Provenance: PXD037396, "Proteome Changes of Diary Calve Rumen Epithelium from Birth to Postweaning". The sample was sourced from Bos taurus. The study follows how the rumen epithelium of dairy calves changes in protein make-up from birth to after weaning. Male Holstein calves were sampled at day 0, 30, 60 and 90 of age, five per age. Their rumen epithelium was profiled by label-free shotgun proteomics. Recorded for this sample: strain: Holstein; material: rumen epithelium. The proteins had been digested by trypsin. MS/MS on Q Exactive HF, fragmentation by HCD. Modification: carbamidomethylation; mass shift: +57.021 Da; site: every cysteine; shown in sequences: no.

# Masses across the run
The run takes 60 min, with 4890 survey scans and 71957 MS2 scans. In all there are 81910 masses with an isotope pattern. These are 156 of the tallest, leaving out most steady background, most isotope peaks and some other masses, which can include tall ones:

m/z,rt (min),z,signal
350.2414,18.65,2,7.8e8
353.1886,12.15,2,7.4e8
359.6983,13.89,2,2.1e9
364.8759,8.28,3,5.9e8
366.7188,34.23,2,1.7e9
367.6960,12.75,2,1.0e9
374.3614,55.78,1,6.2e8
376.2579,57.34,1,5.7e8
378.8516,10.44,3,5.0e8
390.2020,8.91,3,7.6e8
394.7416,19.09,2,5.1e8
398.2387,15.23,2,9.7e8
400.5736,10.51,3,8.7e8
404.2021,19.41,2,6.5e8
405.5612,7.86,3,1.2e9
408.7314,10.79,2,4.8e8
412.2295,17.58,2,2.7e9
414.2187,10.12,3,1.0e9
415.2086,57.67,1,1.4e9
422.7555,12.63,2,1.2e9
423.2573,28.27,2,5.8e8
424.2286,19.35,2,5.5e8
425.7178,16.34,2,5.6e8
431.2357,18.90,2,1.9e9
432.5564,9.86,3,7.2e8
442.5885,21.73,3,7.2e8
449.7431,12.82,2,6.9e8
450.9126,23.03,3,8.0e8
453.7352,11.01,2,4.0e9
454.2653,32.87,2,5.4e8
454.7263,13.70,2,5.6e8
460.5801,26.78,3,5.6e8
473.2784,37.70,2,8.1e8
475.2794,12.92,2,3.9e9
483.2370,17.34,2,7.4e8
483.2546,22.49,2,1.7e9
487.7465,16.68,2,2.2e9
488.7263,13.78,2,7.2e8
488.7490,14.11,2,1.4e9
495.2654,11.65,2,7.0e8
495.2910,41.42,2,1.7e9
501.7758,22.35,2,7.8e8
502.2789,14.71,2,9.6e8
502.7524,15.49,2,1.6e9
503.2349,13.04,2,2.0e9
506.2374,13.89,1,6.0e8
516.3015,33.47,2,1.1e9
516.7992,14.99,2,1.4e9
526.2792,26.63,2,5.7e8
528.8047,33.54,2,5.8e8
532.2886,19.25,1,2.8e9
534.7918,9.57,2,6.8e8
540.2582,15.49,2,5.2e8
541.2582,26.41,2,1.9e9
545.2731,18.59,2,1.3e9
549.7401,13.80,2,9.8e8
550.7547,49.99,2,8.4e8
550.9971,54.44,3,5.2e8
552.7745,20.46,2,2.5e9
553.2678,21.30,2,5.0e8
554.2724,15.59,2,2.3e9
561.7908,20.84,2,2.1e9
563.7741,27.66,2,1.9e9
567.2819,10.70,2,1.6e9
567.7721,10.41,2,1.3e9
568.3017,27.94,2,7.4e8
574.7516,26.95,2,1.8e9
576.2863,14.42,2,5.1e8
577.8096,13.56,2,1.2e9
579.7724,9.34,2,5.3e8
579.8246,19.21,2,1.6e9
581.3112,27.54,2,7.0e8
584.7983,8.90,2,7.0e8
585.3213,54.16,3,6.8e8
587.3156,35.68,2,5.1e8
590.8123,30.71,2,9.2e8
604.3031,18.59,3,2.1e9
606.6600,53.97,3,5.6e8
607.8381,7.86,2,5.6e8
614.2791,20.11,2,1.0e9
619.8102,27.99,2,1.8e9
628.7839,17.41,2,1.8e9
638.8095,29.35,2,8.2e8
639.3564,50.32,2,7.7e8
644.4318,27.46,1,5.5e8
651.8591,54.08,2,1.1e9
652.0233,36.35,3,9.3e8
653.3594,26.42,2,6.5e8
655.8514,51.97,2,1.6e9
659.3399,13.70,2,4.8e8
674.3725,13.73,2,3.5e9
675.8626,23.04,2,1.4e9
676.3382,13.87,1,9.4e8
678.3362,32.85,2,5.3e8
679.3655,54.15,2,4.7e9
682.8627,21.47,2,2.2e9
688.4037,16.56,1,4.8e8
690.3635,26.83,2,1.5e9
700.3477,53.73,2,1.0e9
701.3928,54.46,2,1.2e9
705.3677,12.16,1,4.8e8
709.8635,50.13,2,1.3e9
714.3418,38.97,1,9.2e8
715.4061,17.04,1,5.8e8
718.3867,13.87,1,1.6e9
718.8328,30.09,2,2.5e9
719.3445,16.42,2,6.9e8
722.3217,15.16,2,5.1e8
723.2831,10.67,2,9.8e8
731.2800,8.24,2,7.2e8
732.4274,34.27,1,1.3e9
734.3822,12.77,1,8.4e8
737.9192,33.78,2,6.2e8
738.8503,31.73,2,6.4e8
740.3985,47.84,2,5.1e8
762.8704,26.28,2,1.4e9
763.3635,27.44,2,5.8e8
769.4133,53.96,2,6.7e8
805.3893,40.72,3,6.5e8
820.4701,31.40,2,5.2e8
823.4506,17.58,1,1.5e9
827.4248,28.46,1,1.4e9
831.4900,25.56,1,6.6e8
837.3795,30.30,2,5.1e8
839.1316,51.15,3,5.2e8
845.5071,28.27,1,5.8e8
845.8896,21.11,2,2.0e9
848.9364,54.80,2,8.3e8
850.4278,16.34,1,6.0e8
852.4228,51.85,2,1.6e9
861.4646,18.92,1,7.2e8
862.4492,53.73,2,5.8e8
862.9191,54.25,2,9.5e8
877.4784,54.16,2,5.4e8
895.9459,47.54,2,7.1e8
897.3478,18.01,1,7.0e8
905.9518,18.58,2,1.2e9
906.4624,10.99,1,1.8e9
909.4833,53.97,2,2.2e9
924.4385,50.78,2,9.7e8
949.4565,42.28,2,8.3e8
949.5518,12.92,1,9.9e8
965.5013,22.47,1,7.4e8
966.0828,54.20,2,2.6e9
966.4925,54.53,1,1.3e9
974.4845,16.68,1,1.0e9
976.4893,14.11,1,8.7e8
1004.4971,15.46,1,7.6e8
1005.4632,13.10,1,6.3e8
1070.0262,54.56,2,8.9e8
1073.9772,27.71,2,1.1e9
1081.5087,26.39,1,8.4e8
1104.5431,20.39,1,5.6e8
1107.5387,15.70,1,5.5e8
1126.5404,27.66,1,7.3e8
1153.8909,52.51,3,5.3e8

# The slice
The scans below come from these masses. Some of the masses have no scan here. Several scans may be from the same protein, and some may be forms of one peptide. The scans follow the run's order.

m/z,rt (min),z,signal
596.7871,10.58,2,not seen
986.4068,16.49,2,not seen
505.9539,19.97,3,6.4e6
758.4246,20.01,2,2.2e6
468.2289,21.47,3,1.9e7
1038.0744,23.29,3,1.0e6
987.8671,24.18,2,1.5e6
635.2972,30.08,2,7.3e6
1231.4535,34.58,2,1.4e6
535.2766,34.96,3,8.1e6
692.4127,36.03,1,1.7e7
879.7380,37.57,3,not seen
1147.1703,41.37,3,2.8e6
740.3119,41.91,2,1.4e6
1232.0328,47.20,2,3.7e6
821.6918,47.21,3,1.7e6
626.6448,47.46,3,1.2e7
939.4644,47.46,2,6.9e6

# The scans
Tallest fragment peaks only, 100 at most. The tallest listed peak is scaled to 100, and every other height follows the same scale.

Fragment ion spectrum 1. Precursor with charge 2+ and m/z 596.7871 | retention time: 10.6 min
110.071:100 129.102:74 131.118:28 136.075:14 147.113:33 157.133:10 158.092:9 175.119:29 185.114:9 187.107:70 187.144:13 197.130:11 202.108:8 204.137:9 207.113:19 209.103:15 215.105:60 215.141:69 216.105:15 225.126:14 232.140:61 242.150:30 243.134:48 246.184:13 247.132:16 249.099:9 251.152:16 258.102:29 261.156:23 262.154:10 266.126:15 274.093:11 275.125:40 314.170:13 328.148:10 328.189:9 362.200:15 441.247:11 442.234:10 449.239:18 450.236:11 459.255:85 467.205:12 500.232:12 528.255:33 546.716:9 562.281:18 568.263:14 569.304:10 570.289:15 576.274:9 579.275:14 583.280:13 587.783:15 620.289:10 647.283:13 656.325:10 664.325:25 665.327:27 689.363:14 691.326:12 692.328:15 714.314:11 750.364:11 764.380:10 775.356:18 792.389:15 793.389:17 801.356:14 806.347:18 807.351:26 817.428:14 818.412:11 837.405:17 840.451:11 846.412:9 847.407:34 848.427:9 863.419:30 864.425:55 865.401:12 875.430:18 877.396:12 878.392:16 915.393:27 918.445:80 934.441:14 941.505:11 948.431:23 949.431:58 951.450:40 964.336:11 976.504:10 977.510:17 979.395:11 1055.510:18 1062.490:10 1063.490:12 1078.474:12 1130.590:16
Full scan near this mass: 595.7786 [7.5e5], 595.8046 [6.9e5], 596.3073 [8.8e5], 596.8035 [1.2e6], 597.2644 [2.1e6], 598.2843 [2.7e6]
Leading candidate: HHANLCLN(deam)GR, probability 98%
Protein: Fibrillin-2 (FBN2, F1MTZ4)
What each peak is:
| m/z | ion |
|---|---|
| 110.071 | imm H |
| 158.092 | y1-NH3 |
| 175.119 | y1 |
| 232.140 | y2 |
| 247.132 | a2 |
| 275.125 | b2 |
| 328.148 | b3-H2O |
| 528.255 | y9²⁺ |
| 587.783 | parent-H2O²⁺ |
| 818.412 | a7 |
| 846.412 | b7 |
| 847.407 | y7 |
| 918.445 | y8 |
| 1055.510 | y9 |

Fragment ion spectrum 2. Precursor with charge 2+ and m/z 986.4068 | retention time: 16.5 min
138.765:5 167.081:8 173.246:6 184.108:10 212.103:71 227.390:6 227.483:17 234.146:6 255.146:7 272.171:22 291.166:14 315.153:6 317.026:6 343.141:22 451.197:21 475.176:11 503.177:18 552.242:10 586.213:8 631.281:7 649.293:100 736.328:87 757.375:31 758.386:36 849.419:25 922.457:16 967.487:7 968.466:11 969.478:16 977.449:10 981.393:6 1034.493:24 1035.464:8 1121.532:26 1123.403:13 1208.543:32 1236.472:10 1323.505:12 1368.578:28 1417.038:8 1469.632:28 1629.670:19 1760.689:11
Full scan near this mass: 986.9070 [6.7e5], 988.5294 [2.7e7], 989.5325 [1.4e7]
Leading candidate: PNMCTCSSGQISPTCGSK, probability 99%
Protein: Fibrillin-2 (FBN2, F1MTZ4)
What each peak is:
| m/z | ion |
|---|---|
| 184.108 | a2 |
| 212.103 | b2 |
| 234.146 | y2 |
| 291.166 | y3 |
| 315.153 | a3 |
| 343.141 | b3 |
| 451.197 | y4 |
| 475.176 | a4 |
| 503.177 | b4 |
| 552.242 | y5 |
| 586.213 | b5-H2O |
| 631.281 | y6-H2O |
| 649.293 | y6 |
| 736.328 | y7 |
| 849.419 | y8 |
| 1034.493 | y10 |
| 1121.532 | y11 |
| 1123.403 | b10 |
| 1208.543 | y12 |
| 1236.472 | b11 |
| 1323.505 | b12 |
| 1368.578 | y13 |
| 1469.632 | y14 |
| 1629.670 | y15 |
| 1760.689 | y16 |

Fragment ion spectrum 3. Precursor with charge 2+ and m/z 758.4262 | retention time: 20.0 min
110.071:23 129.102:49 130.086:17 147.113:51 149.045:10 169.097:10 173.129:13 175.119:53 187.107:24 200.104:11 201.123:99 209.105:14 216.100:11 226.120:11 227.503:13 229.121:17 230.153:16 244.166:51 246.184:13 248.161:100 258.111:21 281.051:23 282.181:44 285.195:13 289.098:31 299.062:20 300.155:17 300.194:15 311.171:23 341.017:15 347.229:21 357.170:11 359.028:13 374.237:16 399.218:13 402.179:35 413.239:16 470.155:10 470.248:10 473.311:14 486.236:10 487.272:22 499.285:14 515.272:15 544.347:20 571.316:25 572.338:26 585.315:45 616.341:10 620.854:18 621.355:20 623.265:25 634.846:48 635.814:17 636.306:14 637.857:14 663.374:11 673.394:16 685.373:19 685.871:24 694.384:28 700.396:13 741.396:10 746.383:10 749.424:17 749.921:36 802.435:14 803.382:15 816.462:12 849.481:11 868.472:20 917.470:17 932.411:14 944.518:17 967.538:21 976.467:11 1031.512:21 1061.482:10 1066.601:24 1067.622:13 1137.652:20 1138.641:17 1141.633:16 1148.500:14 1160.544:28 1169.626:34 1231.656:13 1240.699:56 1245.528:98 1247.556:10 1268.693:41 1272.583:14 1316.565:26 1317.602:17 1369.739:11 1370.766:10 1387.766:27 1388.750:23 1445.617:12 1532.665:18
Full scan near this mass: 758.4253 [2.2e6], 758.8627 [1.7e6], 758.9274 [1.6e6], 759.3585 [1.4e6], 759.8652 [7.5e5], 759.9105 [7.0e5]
Leading candidate: KGVCVRPFPGAVTK, probability 99%
Protein: Fibrillin-2 (FBN2, F1MTZ4)
What each peak is:
| m/z | ion |
|---|---|
| 129.102 | y1-H2O |
| 130.086 | y1-NH3 |
| 147.113 | y1 |
| 169.097 | b2-NH3 |
| 226.120 | int(PGA) |
| 230.153 | y2-H2O |
| 248.161 | y2 |
| 285.195 | b3 |
| 347.229 | y3 |
| 399.218 | b7²⁺ |
| 515.272 | int(VCVR) |
| 572.338 | y6 |
| 585.315 | b11²⁺ |
| 616.341 | y11²⁺ |
| 634.846 | b12²⁺ |
| 685.373 | b13²⁺ |
| 685.871 | y13-NH3²⁺ |
| 694.384 | y13²⁺ |
| 700.396 | b6 |
| 749.424 | parent-H2O²⁺ |
| 749.921 | parent-NH3²⁺ |
| 816.462 | y8 |
| 944.518 | b8 |
| 1141.633 | a11 |
| 1169.626 | b11 |
| 1231.656 | y11 |
| 1240.699 | a12 |
| 1268.693 | b12 |
| 1369.739 | b13 |
| 1387.766 | y13 |

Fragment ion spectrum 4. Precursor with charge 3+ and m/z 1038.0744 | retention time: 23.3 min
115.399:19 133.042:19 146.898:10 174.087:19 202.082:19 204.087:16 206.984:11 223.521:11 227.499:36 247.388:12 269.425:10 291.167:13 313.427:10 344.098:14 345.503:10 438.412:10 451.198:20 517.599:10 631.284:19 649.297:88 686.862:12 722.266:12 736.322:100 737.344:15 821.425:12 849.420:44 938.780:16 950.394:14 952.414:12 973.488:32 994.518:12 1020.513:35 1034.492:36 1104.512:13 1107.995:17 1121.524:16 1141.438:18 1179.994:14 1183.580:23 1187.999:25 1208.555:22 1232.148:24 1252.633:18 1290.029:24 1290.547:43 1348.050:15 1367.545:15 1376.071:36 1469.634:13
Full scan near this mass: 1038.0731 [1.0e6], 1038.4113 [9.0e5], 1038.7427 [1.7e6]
Compared with scan 2, the neutral mass is about 1140.40 Da heavier. The peaks in common include that scan's y4, y6, y7, y8, y10, y11, y12 and y14.
Leading candidate: NSCGDGFCSRPNMCTCSSGQISPTCGSK, probability 90%
Protein: Fibrillin-2 (FBN2, F1MTZ4)
What each peak is:
| m/z | ion |
|---|---|
| 133.042 | imm C(cam) |
| 174.087 | a2 |
| 202.082 | b2 |
| 291.167 | y3 |
| 344.098 | b3-H2O |
| 451.198 | y4 |
| 631.284 | y6-H2O |
| 649.297 | y6 |
| 736.322 | y7 |
| 849.420 | y8 |
| 1034.492 | y10 |
| 1121.524 | y11 |
| 1208.555 | y12 |
| 1290.029 | y23²⁺ |
| 1367.545 | y25-NH3²⁺ |
| 1469.634 | y14 |

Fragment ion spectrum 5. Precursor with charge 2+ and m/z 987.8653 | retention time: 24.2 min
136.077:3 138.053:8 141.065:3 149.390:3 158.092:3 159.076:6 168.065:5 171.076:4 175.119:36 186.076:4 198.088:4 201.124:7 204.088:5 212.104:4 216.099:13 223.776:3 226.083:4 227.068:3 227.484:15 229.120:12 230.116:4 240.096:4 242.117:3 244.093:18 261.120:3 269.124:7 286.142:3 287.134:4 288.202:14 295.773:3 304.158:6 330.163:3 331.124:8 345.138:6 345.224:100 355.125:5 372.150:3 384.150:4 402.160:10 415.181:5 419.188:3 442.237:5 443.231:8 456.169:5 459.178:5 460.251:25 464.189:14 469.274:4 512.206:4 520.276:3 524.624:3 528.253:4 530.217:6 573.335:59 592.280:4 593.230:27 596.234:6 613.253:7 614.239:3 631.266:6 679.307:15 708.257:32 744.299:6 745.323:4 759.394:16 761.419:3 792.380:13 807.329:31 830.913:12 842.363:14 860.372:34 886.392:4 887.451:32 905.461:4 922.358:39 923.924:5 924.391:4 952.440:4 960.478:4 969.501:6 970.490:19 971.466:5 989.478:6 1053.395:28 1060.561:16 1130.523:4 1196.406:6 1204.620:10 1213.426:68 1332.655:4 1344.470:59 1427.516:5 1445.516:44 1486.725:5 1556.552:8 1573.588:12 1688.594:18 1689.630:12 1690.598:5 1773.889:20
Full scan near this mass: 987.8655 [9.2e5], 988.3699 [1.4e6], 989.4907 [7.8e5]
Leading candidate: ASQDQTMCMDVDECER, probability 99%
Protein: Fibrillin-2 (FBN2, F1MTZ4)
What each peak is:
| m/z | ion |
|---|---|
| 141.065 | b2-H2O |
| 158.092 | y1-NH3 |
| 159.076 | b2 |
| 175.119 | y1 |
| 198.088 | int(SQ-H2O) |
| 216.099 | int(SQ) |
| 244.093 | int(QD) |
| 269.124 | b3-H2O |
| 287.134 | b3 |
| 304.158 | y2 |
| 331.124 | int(SQD) |
| 345.138 | int(DQT) |
| 372.150 | int(QDQ) |
| 384.150 | b4-H2O |
| 402.160 | b4 |
| 464.189 | y3 |
| 512.206 | b5-H2O |
| 530.217 | b5 |
| 593.230 | y4 |
| 613.253 | b6-H2O |
| 614.239 | b6-NH3 |
| 631.266 | b6 |
| 708.257 | y5 |
| 744.299 | b7-H2O |
| 807.329 | y6 |
| 922.358 | y7 |
| 1053.395 | b9 |
| 1196.406 | y9-NH3 |
| 1213.426 | y9 |
| 1344.470 | y10 |
| 1427.516 | y11-H2O |
| 1445.516 | y11 |
| 1556.552 | y12-NH3 |
| 1573.588 | y12 |
| 1688.594 | y13 |

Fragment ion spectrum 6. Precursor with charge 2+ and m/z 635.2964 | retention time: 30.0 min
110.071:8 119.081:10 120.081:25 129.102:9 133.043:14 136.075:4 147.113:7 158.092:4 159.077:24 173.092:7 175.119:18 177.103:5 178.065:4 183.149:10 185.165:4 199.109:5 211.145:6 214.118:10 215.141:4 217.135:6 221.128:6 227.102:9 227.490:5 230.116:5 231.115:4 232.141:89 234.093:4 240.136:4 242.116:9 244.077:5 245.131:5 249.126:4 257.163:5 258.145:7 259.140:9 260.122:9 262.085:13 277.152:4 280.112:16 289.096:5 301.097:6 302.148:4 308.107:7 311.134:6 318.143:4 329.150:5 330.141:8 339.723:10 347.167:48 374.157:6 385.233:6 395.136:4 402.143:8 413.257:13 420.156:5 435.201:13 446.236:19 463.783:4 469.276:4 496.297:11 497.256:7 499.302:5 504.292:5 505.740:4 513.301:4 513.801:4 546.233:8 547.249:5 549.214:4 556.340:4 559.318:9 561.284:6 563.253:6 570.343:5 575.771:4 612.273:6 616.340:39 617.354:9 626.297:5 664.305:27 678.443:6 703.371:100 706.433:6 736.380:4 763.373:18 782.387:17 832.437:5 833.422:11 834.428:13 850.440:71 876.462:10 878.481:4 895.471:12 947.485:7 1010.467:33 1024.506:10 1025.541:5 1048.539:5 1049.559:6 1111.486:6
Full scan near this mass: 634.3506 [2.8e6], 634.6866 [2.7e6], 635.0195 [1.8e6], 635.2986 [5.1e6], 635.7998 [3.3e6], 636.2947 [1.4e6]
Leading candidate: TGTCFSGLVN(deam)GR, probability 99%
Protein: Fibrillin-2 (FBN2, F1MTZ4)
What each peak is:
| m/z | ion |
|---|---|
| 120.081 | imm F |
| 133.043 | imm C(cam) |
| 158.092 | y1-NH3 |
| 159.077 | b2 |
| 175.119 | y1 |
| 232.141 | y2 |
| 240.136 | int(SGL-H2O) |
| 242.116 | b3-H2O |
| 258.145 | int(SGL) |
| 260.122 | b3 |
| 262.085 | int(TC) |
| 280.112 | int(CF-CO) |
| 308.107 | int(CF) |
| 330.141 | y3-NH3 |
| 347.167 | y3 |
| 395.136 | int(CFS) |
| 402.143 | b4-H2O |
| 420.156 | b4 |
| 446.236 | y4 |
| 505.740 | y9²⁺ |
| 547.249 | y10-H2O²⁺ |
| 549.214 | b5-H2O |
| 559.318 | y5 |
| 575.771 | y11-H2O²⁺ |
| 616.340 | y6 |
| 626.297 | parent-H2O²⁺ |
| 703.371 | y7 |
| 832.437 | y8-H2O |
| 833.422 | y8-NH3 |
| 850.440 | y8 |
| 1010.467 | y9 |

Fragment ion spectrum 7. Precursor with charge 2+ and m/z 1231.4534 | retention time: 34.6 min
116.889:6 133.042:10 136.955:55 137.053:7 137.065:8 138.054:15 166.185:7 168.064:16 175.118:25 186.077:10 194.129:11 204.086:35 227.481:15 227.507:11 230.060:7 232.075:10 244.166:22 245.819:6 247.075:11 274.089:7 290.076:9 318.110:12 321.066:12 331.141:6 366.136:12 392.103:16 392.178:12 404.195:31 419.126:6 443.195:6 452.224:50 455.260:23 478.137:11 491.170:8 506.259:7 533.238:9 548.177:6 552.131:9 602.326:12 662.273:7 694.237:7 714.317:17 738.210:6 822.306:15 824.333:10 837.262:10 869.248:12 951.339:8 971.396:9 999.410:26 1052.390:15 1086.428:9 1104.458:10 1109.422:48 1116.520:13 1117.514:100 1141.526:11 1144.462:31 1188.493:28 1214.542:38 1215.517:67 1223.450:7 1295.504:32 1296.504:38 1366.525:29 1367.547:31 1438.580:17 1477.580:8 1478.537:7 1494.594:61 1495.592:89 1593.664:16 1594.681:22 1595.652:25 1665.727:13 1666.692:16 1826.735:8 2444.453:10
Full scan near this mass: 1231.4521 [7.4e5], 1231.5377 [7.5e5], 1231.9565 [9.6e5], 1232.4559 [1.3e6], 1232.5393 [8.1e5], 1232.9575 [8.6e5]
Leading candidate: MDACCCAVGAAWGTECEECPK, probability 99%
Protein: Fibrillin-2 (FBN2, F1MTZ4)
What each peak is:
| m/z | ion |
|---|---|
| 133.042 | imm C(cam) |
| 244.166 | y2 |
| 247.075 | b2 |
| 318.110 | b3 |
| 331.141 | int(CAV) |
| 392.103 | int(ACC) |
| 404.195 | y3 |
| 478.137 | b4 |
| 491.170 | int(CCAV) |
| 533.238 | y4 |
| 552.131 | int(ACCC) |
| 662.273 | y5 |
| 822.306 | y6 |
| 824.333 | y15-NH3²⁺ |
| 869.248 | b7 |
| 951.339 | y7 |
| 1052.390 | y8 |
| 1109.422 | y9 |
| 1295.504 | y10 |
| 1296.504 | y10 M+1 |
| 1366.525 | y11 |
| 1477.580 | y13-NH3 |
| 1494.594 | y13 |
| 1495.592 | y13 M+1 |
| 1593.664 | y14 |
| 1594.681 | y14 M+1 |

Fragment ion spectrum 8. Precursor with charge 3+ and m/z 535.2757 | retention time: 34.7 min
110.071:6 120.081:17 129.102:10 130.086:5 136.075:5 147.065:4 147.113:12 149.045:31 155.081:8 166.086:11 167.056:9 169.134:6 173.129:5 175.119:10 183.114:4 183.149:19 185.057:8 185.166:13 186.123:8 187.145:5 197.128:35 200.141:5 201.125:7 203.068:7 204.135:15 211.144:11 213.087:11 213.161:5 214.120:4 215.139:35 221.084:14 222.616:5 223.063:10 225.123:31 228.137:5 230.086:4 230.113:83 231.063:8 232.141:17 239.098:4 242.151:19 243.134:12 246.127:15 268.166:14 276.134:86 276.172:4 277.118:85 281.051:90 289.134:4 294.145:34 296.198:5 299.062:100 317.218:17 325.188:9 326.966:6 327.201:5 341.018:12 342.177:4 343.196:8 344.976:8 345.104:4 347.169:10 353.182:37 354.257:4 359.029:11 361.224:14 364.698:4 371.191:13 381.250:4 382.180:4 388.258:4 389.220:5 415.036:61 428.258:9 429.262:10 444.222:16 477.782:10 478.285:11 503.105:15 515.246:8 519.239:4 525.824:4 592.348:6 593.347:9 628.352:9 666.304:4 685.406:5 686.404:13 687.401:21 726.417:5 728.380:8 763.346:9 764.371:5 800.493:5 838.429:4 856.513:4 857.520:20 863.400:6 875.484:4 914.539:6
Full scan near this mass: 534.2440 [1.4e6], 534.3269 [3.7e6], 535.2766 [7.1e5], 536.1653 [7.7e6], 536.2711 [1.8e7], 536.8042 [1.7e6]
Leading candidate: CICKPGFILAPN(deam)GR, probability 35%
Protein: Fibrillin-2 (FBN2, F1MTZ4), if the peptide is right
What each peak is:
| m/z | ion |
|---|---|
| 120.081 | imm F |
| 175.119 | y1 |
| 222.616 | y4²⁺ |
| 232.141 | y2 |
| 246.127 | a2 |
| 347.169 | y3 |
| 444.222 | y4 |
| 628.352 | y6 |
| 863.400 | b7 |

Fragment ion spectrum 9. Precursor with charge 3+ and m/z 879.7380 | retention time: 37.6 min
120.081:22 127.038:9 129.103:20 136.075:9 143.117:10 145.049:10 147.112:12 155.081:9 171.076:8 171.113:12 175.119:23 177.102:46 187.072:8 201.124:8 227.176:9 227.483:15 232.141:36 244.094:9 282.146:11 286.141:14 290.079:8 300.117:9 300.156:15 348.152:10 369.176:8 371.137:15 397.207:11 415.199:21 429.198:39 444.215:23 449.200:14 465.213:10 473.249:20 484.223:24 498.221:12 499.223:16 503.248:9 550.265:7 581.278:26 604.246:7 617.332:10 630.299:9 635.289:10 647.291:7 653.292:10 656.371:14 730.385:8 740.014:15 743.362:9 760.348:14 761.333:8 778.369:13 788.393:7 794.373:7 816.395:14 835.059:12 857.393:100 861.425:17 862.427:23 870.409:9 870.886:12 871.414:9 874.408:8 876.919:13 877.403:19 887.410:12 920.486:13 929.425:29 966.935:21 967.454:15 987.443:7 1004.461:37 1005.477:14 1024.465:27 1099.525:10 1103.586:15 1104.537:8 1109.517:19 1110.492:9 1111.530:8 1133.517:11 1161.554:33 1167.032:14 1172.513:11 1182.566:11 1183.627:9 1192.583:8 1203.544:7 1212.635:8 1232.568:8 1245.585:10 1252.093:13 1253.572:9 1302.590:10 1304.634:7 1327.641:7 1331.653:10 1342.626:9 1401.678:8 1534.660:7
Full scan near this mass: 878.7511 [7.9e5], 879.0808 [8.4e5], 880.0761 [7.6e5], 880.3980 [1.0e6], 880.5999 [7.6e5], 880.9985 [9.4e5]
Leading candidate: IKGVTCEDVNECEVFPGVCPN(deam)GR, probability 90%
Protein: Fibrillin-2 (FBN2, F1MTZ4)
What each peak is:
| m/z | ion |
|---|---|
| 120.081 | imm F |
| 175.119 | y1 |
| 232.141 | y2 |
| 429.198 | y8²⁺ |
| 444.215 | y4 |
| 550.265 | b10-NH3²⁺ |
| 604.246 | y5 |
| 760.348 | y7 |
| 761.333 | y13²⁺ |
| 788.393 | b7 |
| 857.393 | y8 |
| 987.443 | y9-NH3 |
| 1004.461 | y9 |
| 1099.525 | b10-NH3 |
| 1203.544 | b21²⁺ |
| 1232.568 | y11 |
| 1245.585 | b11 |
| 1534.660 | b13 |

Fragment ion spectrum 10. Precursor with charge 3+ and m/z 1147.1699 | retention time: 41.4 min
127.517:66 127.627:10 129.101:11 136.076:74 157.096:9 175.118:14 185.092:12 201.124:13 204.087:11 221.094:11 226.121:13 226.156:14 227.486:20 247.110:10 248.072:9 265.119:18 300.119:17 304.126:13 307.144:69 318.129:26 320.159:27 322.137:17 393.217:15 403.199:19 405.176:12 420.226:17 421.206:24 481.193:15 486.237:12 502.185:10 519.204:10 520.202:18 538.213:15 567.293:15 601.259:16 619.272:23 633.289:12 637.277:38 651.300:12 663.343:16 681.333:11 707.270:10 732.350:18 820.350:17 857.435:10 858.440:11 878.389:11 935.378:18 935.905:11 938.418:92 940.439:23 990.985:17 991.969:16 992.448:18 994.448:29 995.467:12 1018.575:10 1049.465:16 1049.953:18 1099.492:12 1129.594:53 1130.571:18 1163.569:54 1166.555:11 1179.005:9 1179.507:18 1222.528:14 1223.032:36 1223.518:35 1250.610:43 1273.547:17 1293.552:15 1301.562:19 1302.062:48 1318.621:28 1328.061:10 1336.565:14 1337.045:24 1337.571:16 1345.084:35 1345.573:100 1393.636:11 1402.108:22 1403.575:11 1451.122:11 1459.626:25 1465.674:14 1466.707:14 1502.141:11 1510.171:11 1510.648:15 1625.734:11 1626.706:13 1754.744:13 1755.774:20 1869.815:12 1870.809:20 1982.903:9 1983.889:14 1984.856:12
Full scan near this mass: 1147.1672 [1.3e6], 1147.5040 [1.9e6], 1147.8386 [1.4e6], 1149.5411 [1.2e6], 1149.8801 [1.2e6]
Leading candidate: VGYTTDISGTSCVDLDECSQ(deam)SPKPCNFICK, probability 95%
Protein: Fibrillin-2 (FBN2, F1MTZ4)
What each peak is:
| m/z | ion |
|---|---|
| 129.101 | a2 |
| 136.076 | imm Y |
| 157.096 | b2 |
| 185.092 | int(SP) |
| 201.124 | int(IS) |
| 221.094 | int(GY) |
| 226.156 | int(PK) |
| 247.110 | int(YT-H2O) |
| 248.072 | int(SC) |
| 265.119 | int(YT) |
| 300.119 | int(TTD-H2O) |
| 307.144 | y2 |
| 318.129 | int(TTD) |
| 320.159 | b3 |
| 393.217 | a4 |
| 403.199 | b4-H2O |
| 420.226 | y3 |
| 421.206 | b4 |
| 481.193 | int(YTTD) |
| 519.204 | int(PCNF) |
| 567.293 | y4 |
| 619.272 | b6-H2O |
| 637.277 | b6 |
| 681.333 | y5 |
| 732.350 | b7-H2O |
| 878.389 | y14²⁺ |
| 935.905 | y15²⁺ |
| 938.418 | y7 |
| 992.448 | y16²⁺ |
| 995.467 | b10 |
| 1049.953 | y17²⁺ |
| 1099.492 | y18²⁺ |
| 1163.569 | y9 |
| 1179.507 | y19²⁺ |
| 1223.032 | y20²⁺ |
| 1250.610 | y10 |
| 1273.547 | y21²⁺ |
| 1293.552 | y22-NH3²⁺ |
| 1302.062 | y22²⁺ |
| 1336.565 | y23-H2O²⁺ |
| 1337.045 | y23-NH3²⁺ |
| 1345.573 | y23²⁺ |
| 1402.108 | y24²⁺ |
| 1451.122 | y25-NH3²⁺ |
| 1459.626 | y25²⁺ |
| 1466.707 | y12 |
| 1502.141 | b27-NH3²⁺ |
| 1510.171 | y26²⁺ |
| 1510.648 | b27²⁺ |
| 1626.706 | y13 |
| 1755.774 | y14 |
| 1870.809 | y15 |
| 1983.889 | y16 |

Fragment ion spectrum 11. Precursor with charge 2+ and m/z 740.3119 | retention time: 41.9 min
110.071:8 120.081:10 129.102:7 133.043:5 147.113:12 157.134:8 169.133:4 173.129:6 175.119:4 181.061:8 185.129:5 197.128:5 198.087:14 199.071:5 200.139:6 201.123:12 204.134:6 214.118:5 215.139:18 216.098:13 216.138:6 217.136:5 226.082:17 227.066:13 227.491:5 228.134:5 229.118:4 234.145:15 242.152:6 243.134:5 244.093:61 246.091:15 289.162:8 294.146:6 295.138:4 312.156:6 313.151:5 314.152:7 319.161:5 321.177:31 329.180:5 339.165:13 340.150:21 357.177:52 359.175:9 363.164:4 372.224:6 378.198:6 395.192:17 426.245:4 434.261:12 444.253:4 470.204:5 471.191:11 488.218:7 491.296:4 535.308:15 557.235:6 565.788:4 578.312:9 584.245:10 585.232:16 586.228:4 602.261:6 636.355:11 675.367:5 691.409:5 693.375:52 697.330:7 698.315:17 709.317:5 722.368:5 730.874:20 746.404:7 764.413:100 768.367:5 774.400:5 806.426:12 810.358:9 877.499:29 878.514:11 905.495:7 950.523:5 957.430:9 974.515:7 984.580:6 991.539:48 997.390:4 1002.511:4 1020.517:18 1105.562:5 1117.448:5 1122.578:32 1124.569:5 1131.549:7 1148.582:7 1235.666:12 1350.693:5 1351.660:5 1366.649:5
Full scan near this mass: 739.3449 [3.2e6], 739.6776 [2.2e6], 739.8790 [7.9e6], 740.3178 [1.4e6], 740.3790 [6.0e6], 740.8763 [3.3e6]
Leading candidate: QSFCFTNFEN(deam)GK, probability 90%
Protein: Fibrillin-2 (FBN2, F1MTZ4)
What each peak is:
| m/z | ion |
|---|---|
| 120.081 | imm F |
| 129.102 | y1-H2O |
| 133.043 | imm C(cam) |
| 147.113 | y1 |
| 198.087 | b2-H2O |
| 199.071 | b2-NH3 |
| 204.134 | y2 |
| 216.098 | b2 |
| 319.161 | y3 |
| 363.164 | b3 |
| 709.317 | y6 |
| 810.358 | y7 |
| 957.430 | y8 |
| 1117.448 | y9 |

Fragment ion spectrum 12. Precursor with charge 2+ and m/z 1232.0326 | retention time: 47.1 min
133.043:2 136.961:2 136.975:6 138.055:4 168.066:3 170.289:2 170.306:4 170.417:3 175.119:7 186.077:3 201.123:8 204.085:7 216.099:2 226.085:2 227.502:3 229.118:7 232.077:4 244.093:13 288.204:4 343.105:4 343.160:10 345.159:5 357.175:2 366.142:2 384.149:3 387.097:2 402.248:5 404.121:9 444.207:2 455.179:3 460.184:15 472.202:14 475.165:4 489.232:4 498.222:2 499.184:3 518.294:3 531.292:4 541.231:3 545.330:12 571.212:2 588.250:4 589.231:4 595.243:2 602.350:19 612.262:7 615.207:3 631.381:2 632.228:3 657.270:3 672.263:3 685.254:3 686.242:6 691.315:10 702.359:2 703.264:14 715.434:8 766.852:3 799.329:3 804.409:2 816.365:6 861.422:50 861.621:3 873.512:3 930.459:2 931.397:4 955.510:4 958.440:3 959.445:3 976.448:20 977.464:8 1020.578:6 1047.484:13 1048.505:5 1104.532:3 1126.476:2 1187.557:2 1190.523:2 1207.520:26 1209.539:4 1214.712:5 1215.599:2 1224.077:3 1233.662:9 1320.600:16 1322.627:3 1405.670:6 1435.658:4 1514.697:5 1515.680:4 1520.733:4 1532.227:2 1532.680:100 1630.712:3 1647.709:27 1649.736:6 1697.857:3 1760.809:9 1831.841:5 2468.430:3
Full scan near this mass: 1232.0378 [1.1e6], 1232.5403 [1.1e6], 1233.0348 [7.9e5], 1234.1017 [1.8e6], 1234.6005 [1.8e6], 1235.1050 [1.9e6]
Leading candidate: DINECALDPDICAN(deam)GICENLR, probability 99%
Protein: Fibrillin-2 (FBN2, F1MTZ4)
What each peak is:
| m/z | ion |
|---|---|
| 133.043 | imm C(cam) |
| 175.119 | y1 |
| 201.123 | a2 |
| 216.099 | int(NE-CO) |
| 229.118 | b2 |
| 244.093 | int(NE) |
| 288.204 | y2 |
| 343.160 | b3 |
| 345.159 | int(CAL) |
| 357.175 | int(INE) |
| 402.248 | y3 |
| 404.121 | int(NEC) |
| 444.207 | a4 |
| 455.179 | b4-NH3 |
| 460.184 | int(CALD) |
| 472.202 | b4 |
| 531.292 | y4 |
| 615.207 | b5-NH3 |
| 632.228 | b5 |
| 672.263 | int(PDICAN(deam)) |
| 685.254 | b6-H2O |
| 686.242 | b6-NH3 |
| 691.315 | y5 |
| 703.264 | b6 |
| 766.852 | y13²⁺ |
| 799.329 | b7-NH3 |
| 804.409 | y6 |
| 816.365 | b7 |
| 861.422 | y7 |
| 931.397 | b8 |
| 958.440 | y8-H2O |
| 959.445 | y8-H2O M+1 |
| 976.448 | y8 |
| 1047.484 | y9 |
| 1207.520 | y10 |
| 1320.600 | y11 |
| 1435.658 | y12 |
| 1514.697 | y13-H2O |
| 1515.680 | y13-NH3 |
| 1532.680 | y13 |
| 1630.712 | y14-NH3 |
| 1647.709 | y14 |
| 1760.809 | y15 |
| 1831.841 | y16 |

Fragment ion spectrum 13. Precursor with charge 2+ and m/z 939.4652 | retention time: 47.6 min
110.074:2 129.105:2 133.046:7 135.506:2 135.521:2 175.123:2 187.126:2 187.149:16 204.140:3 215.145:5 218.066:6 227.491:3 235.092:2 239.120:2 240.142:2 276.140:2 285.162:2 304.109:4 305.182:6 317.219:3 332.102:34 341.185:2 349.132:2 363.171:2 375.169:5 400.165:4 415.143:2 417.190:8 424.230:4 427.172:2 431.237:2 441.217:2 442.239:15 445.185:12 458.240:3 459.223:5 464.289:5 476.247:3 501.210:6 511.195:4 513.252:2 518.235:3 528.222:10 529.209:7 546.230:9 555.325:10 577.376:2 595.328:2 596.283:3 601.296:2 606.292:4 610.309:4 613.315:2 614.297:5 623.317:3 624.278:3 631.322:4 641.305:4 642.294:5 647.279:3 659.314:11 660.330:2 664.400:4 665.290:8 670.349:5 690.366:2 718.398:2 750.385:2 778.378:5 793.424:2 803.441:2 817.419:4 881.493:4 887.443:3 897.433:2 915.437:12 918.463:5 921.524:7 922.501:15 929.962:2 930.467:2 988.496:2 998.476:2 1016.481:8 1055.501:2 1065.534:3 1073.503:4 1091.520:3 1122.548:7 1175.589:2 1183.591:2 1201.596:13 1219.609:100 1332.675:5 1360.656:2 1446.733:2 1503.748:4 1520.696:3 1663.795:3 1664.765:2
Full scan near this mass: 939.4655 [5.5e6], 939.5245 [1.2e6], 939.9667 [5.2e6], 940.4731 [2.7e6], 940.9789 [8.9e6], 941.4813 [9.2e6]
Leading candidate: TICGNIPGFTFDIHTGK, probability 99%
Protein: Fibrillin-2 (FBN2, F1MTZ4)
What each peak is:
| m/z | ion |
|---|---|
| 305.182 | y3 |
| 332.102 | int(CGN) |
| 375.169 | b3 |
| 424.230 | y4-H2O |
| 442.239 | y4 |
| 445.185 | int(ICGN) |
| 518.235 | a5 |
| 528.222 | b5-H2O |
| 529.209 | b5-NH3 |
| 546.230 | b5 |
| 555.325 | y5 |
| 601.296 | y11-H2O²⁺ |
| 610.309 | y11²⁺ |
| 631.322 | a6 |
| 641.305 | b6-H2O |
| 642.294 | b6-NH3 |
| 659.314 | b6 |
| 665.290 | int(PGFTFD) |
| 670.349 | y6 |
| 778.378 | b14-H2O²⁺ |
| 817.419 | y7 |
| 918.463 | y8 |
| 930.467 | parent-H2O²⁺ |
| 1065.534 | y9 |
| 1122.548 | y10 |
| 1201.596 | y11-H2O |
| 1219.609 | y11 |
| 1332.675 | y12 |
| 1446.733 | y13 |
| 1503.748 | y14 |
| 1663.795 | y15 |

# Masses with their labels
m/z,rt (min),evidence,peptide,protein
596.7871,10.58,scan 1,HHANLCLN(deam)GR,FBN2
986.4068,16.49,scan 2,PNMCTCSSGQISPTCGSK,FBN2
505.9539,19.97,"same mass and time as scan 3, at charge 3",KGVCVRPFPGAVTK,FBN2
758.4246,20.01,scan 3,KGVCVRPFPGAVTK,FBN2
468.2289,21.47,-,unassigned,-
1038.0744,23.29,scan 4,NSCGDGFCSRPNMCTCSSGQISPTCGSK,FBN2
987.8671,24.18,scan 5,ASQDQTMCMDVDECER,FBN2
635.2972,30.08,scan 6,TGTCFSGLVN(deam)GR,FBN2
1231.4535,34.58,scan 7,MDACCCAVGAAWGTECEECPK,FBN2
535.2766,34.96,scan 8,CICKPGFILAPN(deam)GR (only a guess),"FBN2, if the peptide is right"
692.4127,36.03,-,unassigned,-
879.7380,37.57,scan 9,IKGVTCEDVNECEVFPGVCPN(deam)GR,FBN2
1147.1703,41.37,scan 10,VGYTTDISGTSCVDLDECSQ(deam)SPKPCNFICK,FBN2
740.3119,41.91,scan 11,QSFCFTNFEN(deam)GK,FBN2
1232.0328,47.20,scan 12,DINECALDPDICAN(deam)GICENLR,FBN2
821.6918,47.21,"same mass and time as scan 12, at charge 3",DINECALDPDICAN(deam)GICENLR,FBN2
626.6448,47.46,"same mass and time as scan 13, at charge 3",TICGNIPGFTFDIHTGK,FBN2
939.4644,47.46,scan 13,TICGNIPGFTFDIHTGK,FBN2

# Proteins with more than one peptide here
- Scans 1, 2, 3, 4, 5, 6, 7, 9, 10, 11, 12 and 13: 12 peptides of Fibrillin-2 (FBN2, F1MTZ4). These scans cover residues 117-144, 363-374, 500-509, 712-725, 768-788, 948-970, 1022-1042, 1789-1805, 1925-1940, 2101-2112 and 2478-2507 of its 2912 residues. Scan 8 may belong here too.